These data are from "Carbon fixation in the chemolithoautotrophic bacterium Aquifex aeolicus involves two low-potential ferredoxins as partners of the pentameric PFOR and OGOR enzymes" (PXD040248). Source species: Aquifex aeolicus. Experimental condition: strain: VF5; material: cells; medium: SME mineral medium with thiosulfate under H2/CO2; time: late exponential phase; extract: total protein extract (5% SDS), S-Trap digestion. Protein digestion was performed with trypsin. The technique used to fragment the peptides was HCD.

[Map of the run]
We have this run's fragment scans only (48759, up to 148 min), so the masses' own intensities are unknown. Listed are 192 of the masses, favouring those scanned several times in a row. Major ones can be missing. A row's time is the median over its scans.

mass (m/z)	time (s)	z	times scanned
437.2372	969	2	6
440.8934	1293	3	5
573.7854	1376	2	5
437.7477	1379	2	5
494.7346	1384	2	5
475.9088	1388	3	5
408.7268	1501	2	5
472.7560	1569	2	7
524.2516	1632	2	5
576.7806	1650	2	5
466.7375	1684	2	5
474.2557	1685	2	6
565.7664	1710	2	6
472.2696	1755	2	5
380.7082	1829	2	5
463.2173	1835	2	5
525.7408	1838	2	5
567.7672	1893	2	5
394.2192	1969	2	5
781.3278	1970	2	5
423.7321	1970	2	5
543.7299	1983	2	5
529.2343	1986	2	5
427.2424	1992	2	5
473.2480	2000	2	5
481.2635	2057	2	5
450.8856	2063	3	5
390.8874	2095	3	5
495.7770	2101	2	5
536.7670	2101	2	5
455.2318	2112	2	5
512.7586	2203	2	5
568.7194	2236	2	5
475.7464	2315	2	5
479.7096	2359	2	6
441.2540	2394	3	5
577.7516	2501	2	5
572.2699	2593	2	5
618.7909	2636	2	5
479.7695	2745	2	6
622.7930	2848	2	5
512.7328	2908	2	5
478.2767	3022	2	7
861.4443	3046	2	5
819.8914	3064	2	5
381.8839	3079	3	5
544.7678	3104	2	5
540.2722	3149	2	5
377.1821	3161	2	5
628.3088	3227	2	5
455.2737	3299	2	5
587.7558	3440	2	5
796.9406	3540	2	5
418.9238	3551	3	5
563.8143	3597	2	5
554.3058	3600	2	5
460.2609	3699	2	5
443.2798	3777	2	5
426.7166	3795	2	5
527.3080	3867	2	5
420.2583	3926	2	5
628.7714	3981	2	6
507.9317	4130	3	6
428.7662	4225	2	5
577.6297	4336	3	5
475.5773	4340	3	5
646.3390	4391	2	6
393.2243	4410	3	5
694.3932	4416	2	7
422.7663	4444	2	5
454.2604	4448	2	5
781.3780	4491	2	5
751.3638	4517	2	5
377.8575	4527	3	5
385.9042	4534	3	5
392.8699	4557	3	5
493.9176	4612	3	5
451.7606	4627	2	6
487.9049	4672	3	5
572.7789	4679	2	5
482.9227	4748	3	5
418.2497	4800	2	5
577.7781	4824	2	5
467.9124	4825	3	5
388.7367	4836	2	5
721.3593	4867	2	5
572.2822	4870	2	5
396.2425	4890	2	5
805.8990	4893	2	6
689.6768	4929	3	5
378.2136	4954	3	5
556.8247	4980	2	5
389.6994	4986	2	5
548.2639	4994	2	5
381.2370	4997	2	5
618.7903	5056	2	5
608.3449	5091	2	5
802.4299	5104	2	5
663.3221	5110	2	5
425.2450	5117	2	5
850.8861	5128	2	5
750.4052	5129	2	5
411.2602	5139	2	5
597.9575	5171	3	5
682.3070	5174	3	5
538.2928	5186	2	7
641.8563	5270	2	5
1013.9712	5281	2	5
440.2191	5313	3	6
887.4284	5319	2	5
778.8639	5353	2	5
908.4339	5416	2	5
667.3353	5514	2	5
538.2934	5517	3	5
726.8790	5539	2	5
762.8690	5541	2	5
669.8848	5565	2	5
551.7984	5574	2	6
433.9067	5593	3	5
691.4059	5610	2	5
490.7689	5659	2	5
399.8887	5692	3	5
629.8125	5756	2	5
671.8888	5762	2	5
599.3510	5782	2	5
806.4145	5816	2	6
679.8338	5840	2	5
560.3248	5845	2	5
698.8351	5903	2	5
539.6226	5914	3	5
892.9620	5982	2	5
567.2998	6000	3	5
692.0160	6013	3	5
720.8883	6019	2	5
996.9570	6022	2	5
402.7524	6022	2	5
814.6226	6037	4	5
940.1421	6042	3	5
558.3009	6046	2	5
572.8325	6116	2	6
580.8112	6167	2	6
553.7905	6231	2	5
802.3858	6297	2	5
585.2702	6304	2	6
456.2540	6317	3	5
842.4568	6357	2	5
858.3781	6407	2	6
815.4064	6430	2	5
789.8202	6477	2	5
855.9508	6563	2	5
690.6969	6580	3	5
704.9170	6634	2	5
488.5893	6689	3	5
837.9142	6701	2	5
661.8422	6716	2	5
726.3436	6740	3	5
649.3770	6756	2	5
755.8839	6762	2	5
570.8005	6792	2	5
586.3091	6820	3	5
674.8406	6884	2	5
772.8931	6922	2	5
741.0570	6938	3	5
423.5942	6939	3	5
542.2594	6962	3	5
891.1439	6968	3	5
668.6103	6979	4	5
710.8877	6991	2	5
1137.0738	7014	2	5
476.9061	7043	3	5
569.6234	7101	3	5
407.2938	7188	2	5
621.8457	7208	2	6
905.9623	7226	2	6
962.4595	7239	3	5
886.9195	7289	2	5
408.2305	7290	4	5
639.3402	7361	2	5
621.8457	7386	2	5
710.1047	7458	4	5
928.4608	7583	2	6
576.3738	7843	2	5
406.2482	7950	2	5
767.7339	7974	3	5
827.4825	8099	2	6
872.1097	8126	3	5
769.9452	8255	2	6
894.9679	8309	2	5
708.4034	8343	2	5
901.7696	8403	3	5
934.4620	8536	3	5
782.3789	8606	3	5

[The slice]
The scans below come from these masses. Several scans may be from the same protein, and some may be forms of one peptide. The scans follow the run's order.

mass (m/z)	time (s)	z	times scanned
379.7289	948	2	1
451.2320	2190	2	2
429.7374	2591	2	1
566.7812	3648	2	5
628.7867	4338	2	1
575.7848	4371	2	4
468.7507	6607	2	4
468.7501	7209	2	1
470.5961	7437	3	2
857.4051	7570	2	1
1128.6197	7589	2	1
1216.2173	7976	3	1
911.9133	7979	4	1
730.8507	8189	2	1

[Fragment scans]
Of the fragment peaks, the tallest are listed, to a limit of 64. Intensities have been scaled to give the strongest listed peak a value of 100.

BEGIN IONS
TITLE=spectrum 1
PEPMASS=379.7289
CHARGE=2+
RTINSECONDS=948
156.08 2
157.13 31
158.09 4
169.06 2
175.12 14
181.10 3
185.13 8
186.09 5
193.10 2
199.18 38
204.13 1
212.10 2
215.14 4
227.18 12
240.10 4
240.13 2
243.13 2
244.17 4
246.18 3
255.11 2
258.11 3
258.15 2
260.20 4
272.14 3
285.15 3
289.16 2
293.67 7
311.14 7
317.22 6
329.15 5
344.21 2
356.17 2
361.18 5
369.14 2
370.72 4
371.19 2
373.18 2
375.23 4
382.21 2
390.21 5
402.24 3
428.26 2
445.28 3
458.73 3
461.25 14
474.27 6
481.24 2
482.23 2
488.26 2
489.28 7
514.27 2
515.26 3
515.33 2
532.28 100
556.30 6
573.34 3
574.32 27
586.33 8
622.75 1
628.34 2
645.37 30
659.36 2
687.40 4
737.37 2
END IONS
Suggested sequence: IIAATNR, about even; or ILAATNR, about even
I/L variants: identical fragment masses.
From: Transcriptional regulator (NtrC family) (ntrC1, O67198)
Peak annotations for the first candidate:
175.12: y1
289.16: y2
390.21: y3
461.25: y4
532.28: y5
645.37: y6
227.18: b2
158.09: y1-NH3
272.14: y2-NH3
373.18: y3-NH3
514.27: y5-H2O
515.26: y5-NH3
628.34: y6-NH3
199.18: a2
370.72: precursor-H2O 2+
157.13: int. IA-CO
185.13: int. IA

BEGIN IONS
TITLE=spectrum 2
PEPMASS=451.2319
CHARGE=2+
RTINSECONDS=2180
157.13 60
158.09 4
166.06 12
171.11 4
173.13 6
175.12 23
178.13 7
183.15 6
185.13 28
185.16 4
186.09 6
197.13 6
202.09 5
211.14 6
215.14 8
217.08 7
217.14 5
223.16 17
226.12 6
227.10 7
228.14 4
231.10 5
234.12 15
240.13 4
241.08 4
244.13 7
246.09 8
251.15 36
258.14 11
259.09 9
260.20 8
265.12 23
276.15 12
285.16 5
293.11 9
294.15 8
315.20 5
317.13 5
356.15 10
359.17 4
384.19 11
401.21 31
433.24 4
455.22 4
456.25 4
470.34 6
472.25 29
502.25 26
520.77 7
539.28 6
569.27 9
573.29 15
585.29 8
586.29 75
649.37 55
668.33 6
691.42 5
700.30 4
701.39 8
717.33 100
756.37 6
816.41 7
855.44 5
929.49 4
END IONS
Suggested sequence: ALMNAPER, almost certain
From: Glutamyl-tRNA(Gln) amidotransferase subunit C (gatC, O67904)
Peak annotations:
175.12: y1
401.21: y3
472.25: y4
586.29: y5
717.33: y6
359.17: y6 2+
185.13: b2
158.09: y1-NH3
384.19: y3-NH3
455.22: y4-NH3
569.27: y5-NH3
700.30: y6-NH3
157.13: a2
186.09: int. NA
227.10: int. PE
246.09: int. MN
317.13: int. MNA
Likely also present: YEEIDKAPEEK (3+, m/z 450.89): y2 276.15, b2 293.11, y4 502.25, y5 573.29, y6 701.39, y7 816.41, y8 929.49

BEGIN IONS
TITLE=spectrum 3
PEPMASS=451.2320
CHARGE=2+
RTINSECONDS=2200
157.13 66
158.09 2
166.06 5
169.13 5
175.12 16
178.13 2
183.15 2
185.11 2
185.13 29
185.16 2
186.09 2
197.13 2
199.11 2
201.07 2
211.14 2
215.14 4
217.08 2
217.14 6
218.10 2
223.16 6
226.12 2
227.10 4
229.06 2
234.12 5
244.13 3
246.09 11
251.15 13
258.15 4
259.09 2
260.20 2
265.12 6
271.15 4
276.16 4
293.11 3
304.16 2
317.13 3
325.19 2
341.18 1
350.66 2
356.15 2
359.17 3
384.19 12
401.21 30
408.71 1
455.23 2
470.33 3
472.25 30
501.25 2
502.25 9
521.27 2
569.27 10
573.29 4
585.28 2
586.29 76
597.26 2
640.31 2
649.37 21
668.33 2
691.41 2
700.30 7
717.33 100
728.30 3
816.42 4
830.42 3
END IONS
The same precursor as scan 2 and at about the same time. Shared peaks include that scan's b2, y1, y3, y4, y5, y6 and y6 2+.
Suggested sequence: ALMNAPER, almost certain
From: Glutamyl-tRNA(Gln) amidotransferase subunit C (gatC, O67904)
Peak annotations:
175.12: y1
304.16: y2
401.21: y3
472.25: y4
586.29: y5
717.33: y6
359.17: y6 2+
830.42: y7
185.13: b2
501.25: b5
158.09: y1-NH3
384.19: y3-NH3
455.23: y4-NH3
569.27: y5-NH3
700.30: y6-NH3
350.66: y6-NH3 2+
157.13: a2
186.09: int. NA
199.11: int. PE-CO
218.10: int. MN-CO
227.10: int. PE
246.09: int. MN
317.13: int. MNA

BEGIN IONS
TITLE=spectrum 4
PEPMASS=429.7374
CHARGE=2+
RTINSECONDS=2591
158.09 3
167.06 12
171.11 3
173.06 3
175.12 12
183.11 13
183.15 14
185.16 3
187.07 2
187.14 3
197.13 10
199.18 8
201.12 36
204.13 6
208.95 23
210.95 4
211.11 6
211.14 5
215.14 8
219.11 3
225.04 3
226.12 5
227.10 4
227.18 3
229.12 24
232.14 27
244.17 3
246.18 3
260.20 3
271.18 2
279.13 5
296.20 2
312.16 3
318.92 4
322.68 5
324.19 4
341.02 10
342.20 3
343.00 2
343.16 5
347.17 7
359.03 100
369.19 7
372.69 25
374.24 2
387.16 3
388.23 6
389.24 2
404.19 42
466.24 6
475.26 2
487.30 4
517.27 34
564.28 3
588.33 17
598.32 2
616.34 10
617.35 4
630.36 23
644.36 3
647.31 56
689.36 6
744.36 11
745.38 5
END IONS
Suggested sequence: EIEVNVR, highly likely
From: Transcriptional regulator (NtrC family) (ntrC1, O67198)
Peak annotations:
175.12: y1
388.23: y3
487.30: y4
616.34: y5
158.09: y1-NH3
598.32: y5-H2O
215.14: a2

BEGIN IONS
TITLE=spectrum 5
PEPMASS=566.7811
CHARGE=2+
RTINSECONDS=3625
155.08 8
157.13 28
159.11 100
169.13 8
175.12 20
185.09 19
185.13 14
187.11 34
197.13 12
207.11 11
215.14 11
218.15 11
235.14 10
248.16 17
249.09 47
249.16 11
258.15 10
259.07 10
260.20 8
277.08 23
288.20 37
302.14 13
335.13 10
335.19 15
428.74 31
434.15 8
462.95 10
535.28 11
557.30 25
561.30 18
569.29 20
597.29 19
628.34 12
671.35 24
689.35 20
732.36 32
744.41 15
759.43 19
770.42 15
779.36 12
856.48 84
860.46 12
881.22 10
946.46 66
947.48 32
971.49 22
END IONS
Suggested sequence: SVDVYAYSTK, almost certain
From: Uncharacterized protein aq_766 (aq_766, O66966)
Peak annotations:
248.16: y2
335.19: y3
569.29: y5
732.36: y6
946.46: y8
187.11: b2
302.14: b3
159.11: a2

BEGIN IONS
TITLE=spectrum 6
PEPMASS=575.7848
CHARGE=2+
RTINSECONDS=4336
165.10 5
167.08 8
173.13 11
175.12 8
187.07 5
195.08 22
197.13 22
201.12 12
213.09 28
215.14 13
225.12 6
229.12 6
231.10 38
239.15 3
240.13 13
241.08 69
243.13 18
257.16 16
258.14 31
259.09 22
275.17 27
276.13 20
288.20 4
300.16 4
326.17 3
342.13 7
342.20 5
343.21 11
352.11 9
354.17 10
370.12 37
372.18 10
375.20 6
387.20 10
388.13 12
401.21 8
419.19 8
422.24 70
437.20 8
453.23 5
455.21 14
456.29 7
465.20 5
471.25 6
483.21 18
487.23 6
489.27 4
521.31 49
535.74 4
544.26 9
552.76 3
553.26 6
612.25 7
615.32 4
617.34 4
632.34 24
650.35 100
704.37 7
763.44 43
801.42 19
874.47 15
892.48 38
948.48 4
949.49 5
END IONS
Suggested sequence: EEEIEVFQK, almost certain
From: Glutamyl-tRNA(Gln) amidotransferase subunit C (gatC, O67904)
Peak annotations:
275.17: y2
422.24: y3
521.31: y4
650.35: y5
763.44: y6
892.48: y7
259.09: b2
388.13: b3
257.16: y2-H2O
258.14: y2-NH3
632.34: y5-H2O
874.47: y7-H2O
241.08: b2-H2O
370.12: b3-H2O
483.21: b4-H2O
612.25: b5-H2O
231.10: a2
201.12: int. EV-CO
215.14: int. EI-CO
225.12: int. EI-H2O
229.12: int. EV
243.13: int. EI
276.13: int. FQ
342.20: int. IEV
354.17: int. EEI-H2O
372.18: int. EEI
375.20: int. VFQ
471.25: int. EIEV
489.27: int. IEVF

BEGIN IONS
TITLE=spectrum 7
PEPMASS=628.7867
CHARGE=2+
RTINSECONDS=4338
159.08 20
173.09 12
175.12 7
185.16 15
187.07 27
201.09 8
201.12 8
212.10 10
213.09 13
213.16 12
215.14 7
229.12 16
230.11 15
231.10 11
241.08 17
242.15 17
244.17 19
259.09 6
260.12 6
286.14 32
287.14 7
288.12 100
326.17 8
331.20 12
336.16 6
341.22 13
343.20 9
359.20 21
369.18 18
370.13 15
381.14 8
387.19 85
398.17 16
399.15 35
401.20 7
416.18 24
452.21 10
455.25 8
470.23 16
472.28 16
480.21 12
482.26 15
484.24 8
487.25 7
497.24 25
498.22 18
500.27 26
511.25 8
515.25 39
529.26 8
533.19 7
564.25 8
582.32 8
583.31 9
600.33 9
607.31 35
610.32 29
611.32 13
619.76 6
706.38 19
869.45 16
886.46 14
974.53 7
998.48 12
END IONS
Suggested sequence: EEEYVFESPK, almost certain
From: Transcriptional regulator (NtrC family) (ntrC1, O67198)
Peak annotations:
244.17: y2
331.20: y3
607.31: y5
706.38: y6
869.45: y7
998.48: y8
259.09: b2
241.08: b2-H2O
370.13: b3-H2O
533.19: b4-H2O
231.10: a2

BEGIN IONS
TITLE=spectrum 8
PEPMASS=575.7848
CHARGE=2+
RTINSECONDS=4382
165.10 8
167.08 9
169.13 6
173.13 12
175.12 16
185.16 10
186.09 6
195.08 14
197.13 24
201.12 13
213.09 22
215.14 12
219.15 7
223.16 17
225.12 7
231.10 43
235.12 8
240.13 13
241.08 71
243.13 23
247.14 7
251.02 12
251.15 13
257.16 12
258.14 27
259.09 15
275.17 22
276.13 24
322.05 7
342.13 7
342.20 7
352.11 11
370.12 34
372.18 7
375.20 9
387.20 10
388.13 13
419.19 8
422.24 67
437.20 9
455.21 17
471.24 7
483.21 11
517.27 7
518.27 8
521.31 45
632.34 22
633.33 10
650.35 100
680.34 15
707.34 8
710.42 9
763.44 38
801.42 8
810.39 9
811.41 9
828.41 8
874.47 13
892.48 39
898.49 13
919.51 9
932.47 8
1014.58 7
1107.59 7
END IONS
The same precursor as scan 6. The peaks in common include scan 6's b2, b3, y2, y3, y4, y5, y6 and y7.
Suggested sequence: EEEIEVFQK, almost certain
From: Glutamyl-tRNA(Gln) amidotransferase subunit C (gatC, O67904)
Peak annotations:
275.17: y2
422.24: y3
521.31: y4
650.35: y5
763.44: y6
892.48: y7
259.09: b2
388.13: b3
257.16: y2-H2O
258.14: y2-NH3
632.34: y5-H2O
874.47: y7-H2O
241.08: b2-H2O
370.12: b3-H2O
483.21: b4-H2O
231.10: a2
215.14: int. EI-CO
219.15: int. VF-CO
225.12: int. EI-H2O
243.13: int. EI
247.14: int. VF
276.13: int. FQ
342.20: int. IEV
372.18: int. EEI
375.20: int. VFQ
471.24: int. EIEV

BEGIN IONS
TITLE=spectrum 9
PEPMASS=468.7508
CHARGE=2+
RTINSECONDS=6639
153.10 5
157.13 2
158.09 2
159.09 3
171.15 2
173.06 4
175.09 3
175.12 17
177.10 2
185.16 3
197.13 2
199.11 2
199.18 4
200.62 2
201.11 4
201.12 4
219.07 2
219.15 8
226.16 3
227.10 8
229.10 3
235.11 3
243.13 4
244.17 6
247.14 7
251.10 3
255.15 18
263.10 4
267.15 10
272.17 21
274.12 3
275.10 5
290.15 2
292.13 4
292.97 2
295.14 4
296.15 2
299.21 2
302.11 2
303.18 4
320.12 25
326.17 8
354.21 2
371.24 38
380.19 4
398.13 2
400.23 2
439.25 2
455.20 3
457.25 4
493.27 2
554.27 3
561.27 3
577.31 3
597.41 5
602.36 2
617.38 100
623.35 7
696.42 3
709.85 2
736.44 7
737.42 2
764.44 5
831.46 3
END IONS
Suggested sequence: DGFFVVPR, almost certain
From: Glutamyl-tRNA(Gln) amidotransferase subunit C (gatC, O67904)
Peak annotations:
175.12: y1
272.17: y2
371.24: y3
617.38: y5
764.44: y6
173.06: b2
320.12: b3
158.09: y1-NH3
255.15: y2-NH3
354.21: y3-NH3
302.11: b3-H2O
292.13: a3
197.13: int. VP
219.15: int. FV-CO
247.14: int. FV
267.15: int. FF-CO
295.14: int. FF

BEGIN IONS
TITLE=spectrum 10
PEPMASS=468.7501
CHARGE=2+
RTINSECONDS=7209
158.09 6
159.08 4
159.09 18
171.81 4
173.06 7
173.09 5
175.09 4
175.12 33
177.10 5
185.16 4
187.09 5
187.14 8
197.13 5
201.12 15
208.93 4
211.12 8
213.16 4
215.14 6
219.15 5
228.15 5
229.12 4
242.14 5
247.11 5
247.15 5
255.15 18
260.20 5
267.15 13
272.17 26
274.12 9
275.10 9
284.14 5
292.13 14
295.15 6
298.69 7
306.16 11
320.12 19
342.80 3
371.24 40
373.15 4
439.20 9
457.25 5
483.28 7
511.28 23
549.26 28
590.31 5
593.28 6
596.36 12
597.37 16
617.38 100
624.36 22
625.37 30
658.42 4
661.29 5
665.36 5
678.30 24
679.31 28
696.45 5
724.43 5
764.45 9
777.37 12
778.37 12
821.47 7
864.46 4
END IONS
The same precursor as scan 9, but 10 min later. Recurring here: scan 9's b2, b3, y1, y2, y3, y5 and y6.
Suggested sequence: DGFFVVPR, almost certain
From: Glutamyl-tRNA(Gln) amidotransferase subunit C (gatC, O67904)
Peak annotations:
175.12: y1
272.17: y2
371.24: y3
617.38: y5
764.45: y6
821.47: y7
173.06: b2
320.12: b3
158.09: y1-NH3
255.15: y2-NH3
292.13: a3

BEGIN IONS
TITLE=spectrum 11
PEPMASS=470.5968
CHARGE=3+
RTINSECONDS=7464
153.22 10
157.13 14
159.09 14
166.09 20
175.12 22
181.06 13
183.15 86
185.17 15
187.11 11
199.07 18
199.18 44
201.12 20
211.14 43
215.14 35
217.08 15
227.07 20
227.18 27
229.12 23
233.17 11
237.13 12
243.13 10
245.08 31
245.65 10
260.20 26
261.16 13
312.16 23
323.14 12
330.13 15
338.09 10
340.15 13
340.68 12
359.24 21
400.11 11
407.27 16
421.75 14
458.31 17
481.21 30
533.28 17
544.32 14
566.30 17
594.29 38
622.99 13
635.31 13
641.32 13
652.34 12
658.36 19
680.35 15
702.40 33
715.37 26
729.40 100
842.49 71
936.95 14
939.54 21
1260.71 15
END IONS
Suggested sequence: EDIIPLANHFLK, almost certain
From: Transcriptional regulator (NtrC family) (ntrC1, O67198)
Peak annotations:
260.20: y2
407.27: y3
544.32: y4
658.36: y5
729.40: y6
842.49: y7
421.75: y7 2+
939.54: y8
245.08: b2
227.07: b2-H2O
340.15: b3-H2O
217.08: a2
533.28: int. PLANH
680.35: int. PLANHF

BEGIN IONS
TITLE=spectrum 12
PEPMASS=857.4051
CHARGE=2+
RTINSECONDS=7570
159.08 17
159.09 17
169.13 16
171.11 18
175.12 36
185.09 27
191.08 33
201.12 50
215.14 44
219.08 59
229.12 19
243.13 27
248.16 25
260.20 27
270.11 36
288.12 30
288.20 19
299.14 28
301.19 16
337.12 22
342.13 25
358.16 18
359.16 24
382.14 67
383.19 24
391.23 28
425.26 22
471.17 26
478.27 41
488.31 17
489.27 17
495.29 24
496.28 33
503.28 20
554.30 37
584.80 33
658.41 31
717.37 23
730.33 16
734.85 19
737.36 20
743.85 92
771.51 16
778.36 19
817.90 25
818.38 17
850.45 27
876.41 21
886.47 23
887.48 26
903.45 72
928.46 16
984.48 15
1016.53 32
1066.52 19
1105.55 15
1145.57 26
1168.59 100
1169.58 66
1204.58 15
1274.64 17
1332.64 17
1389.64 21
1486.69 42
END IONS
Suggested sequence: SMYYPSESTIYPFK selected as M+1, about even
From: Uncharacterized protein aq_766 (aq_766, O66966), if the peptide is right
Peak annotations:
391.23: y3
554.30: y4
1168.59: y10
584.80: y10 2+
219.08: b2
382.14: b3
191.08: a2

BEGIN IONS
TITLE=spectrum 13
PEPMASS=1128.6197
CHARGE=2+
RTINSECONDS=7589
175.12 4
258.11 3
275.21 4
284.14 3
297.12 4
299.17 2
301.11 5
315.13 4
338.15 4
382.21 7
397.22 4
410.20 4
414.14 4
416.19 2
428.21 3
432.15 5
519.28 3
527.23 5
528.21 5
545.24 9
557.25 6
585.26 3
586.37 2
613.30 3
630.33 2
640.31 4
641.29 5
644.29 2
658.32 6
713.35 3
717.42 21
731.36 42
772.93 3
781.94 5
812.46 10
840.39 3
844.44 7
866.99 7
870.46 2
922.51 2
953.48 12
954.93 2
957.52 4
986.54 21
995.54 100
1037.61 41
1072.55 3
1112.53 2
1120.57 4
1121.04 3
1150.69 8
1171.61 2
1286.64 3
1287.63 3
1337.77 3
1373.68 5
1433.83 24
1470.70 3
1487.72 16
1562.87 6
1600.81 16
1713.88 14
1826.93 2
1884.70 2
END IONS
Suggested sequence: no confident match
A peptide near this m/z would explain some peaks: ENGMIIINSDVDIIPDEDKK (2+, m/z 1129.57): y2 275.21, b3 301.11, b4 432.15, y4 519.28, b5 545.24, b6 658.32, y6 731.36, y7 844.44, y9 1072.55, y10 1171.61, y11 1286.64, y12 1373.68, y13 1487.72, y14 1600.81, y15 1713.88

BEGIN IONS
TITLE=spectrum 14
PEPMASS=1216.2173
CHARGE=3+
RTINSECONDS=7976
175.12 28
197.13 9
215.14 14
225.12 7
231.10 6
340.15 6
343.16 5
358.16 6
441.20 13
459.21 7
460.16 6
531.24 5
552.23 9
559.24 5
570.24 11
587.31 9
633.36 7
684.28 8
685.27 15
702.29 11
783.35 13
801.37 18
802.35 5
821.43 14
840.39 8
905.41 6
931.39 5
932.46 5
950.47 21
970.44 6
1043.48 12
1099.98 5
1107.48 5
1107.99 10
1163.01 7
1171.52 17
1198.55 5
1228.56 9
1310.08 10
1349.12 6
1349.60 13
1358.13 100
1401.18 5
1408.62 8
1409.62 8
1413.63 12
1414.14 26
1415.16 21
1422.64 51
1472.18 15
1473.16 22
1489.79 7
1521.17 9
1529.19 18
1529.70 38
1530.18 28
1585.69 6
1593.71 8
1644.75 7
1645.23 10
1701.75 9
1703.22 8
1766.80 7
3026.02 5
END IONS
Suggested sequence: ELDTENVEPYIQEFEETPMREDEPHPSLDR selected as M+2, highly likely
From: Glutamyl-tRNA(Gln) amidotransferase subunit C (gatC, O67904)
Peak annotations:
175.12: y1
587.31: y5
821.43: y7
950.47: y8
840.39: y14 2+
1107.48: y18 2+
1171.52: y19 2+
1358.13: y22 2+
1422.64: y23 2+
1472.18: y24 2+
1529.19: y25 2+
1593.71: y26 2+
1701.75: y28 2+
358.16: b3
459.21: b4
702.29: b6
801.37: b7
932.46: y8-H2O
1163.01: y19-NH3 2+
1349.12: y22-H2O 2+
1349.60: y22-NH3 2+
1414.14: y23-NH3 2+
225.12: b2-H2O
340.15: b3-H2O
441.20: b4-H2O
570.24: b5-H2O
684.28: b6-H2O
685.27: b6-NH3
783.35: b7-H2O
1413.63: b12-H2O
215.14: a2
231.10: int. TE
343.16: int. ENV
1529.70: y25 2+ M+1

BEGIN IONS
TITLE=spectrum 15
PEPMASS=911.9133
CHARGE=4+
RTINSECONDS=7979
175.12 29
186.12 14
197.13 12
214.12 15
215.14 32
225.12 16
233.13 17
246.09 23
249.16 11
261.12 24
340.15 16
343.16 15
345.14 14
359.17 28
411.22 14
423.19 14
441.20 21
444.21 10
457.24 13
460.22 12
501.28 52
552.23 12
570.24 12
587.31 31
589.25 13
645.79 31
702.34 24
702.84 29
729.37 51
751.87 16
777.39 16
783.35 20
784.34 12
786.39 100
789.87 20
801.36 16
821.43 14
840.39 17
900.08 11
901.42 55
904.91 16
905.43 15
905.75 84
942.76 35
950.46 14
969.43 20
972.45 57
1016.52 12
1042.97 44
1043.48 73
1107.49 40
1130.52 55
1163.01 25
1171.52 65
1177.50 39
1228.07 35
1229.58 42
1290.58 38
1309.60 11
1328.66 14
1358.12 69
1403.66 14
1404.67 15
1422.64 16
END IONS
Suggested sequence: ELDTENVEPYIQEFEETPMREDEPHPSLDR, almost certain
From: Glutamyl-tRNA(Gln) amidotransferase subunit C (gatC, O67904)
Peak annotations:
175.12: y1
587.31: y5
821.43: y7
411.22: y7 2+
950.46: y8
789.87: y13 2+
840.39: y14 2+
904.91: y15 2+
969.43: y16 2+
1042.97: y17 2+
1107.49: y18 2+
1171.52: y19 2+
1228.07: y20 2+
1309.60: y21 2+
1358.12: y22 2+
905.75: y22 3+
1422.64: y23 2+
801.36: b7
1290.58: b21 2+
1163.01: y19-NH3 2+
225.12: b2-H2O
340.15: b3-H2O
441.20: b4-H2O
570.24: b5-H2O
783.35: b7-H2O
215.14: a2
186.12: int. NV-CO
214.12: int. NV
233.13: int. PY-CO
261.12: int. PY
343.16: int. ENV
345.14: int. TEN
444.21: int. TENV
1043.48: y17 2+ M+1

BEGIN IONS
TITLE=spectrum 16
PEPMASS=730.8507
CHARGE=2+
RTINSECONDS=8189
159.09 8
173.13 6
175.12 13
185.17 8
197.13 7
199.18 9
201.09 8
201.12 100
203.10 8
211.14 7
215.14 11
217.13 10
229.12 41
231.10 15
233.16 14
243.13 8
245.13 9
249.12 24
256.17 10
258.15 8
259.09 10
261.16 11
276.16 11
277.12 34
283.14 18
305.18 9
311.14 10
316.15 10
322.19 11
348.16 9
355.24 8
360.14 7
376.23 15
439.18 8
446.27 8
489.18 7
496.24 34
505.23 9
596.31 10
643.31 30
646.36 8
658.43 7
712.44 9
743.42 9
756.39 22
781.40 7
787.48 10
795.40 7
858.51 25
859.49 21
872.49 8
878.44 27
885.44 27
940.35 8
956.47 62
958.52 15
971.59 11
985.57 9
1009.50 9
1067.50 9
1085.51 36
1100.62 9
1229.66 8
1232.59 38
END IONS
Suggested sequence: DIFEAELFGYEK, almost certain
From: Transcriptional regulator (NtrC family) (ntrC1, O67198)
Peak annotations:
276.16: y2
496.24: y4
643.31: y5
756.39: y6
885.44: y7
956.47: y8
1085.51: y9
1232.59: y10
229.12: b2
505.23: b4
258.15: y2-H2O
1067.50: y9-H2O
201.12: a2
201.09: int. EA
215.14: int. EL-CO
233.16: int. IF-CO
243.13: int. EL
249.12: int. FE-CO
261.16: int. IF
277.12: int. FE
348.16: int. FEA

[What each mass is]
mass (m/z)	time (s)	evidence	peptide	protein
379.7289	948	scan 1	IIAATNR (I or L uncertain)	ntrC1
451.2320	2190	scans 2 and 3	ALMNAPER	gatC
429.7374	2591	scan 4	EIEVNVR	ntrC1
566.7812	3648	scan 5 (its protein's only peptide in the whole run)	SVDVYAYSTK	aq_766 (rests on one peptide)
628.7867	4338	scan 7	EEEYVFESPK	ntrC1
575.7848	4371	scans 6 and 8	EEEIEVFQK	gatC
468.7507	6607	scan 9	DGFFVVPR	gatC
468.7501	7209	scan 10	DGFFVVPR	gatC
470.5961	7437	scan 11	EDIIPLANHFLK	ntrC1
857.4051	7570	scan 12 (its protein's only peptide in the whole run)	SMYYPSESTIYPFK selected as M+1 (uncertain)	aq_766, if the peptide is right (rests on one peptide)
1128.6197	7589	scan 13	unassigned	-
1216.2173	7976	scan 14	ELDTENVEPYIQEFEETPMREDEPHPSLDR selected as M+2	gatC
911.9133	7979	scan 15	ELDTENVEPYIQEFEETPMREDEPHPSLDR	gatC
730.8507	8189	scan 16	DIFEAELFGYEK	ntrC1

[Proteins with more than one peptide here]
- Scans 1, 4, 7, 11 and 16: 5 peptides of Transcriptional regulator (NtrC family) (ntrC1, O67198). These scans cover residues 136-145, 202-213, 268-281 and 315-326 of its 439 residues.
- Scans 2, 3, 6, 8, 9, 10, 14 and 15: 4 peptides of Glutamyl-tRNA(Gln) amidotransferase subunit C (gatC, O67904). These scans cover residues 20-28, 42-71, 74-81 and 83-90 of its 94 residues.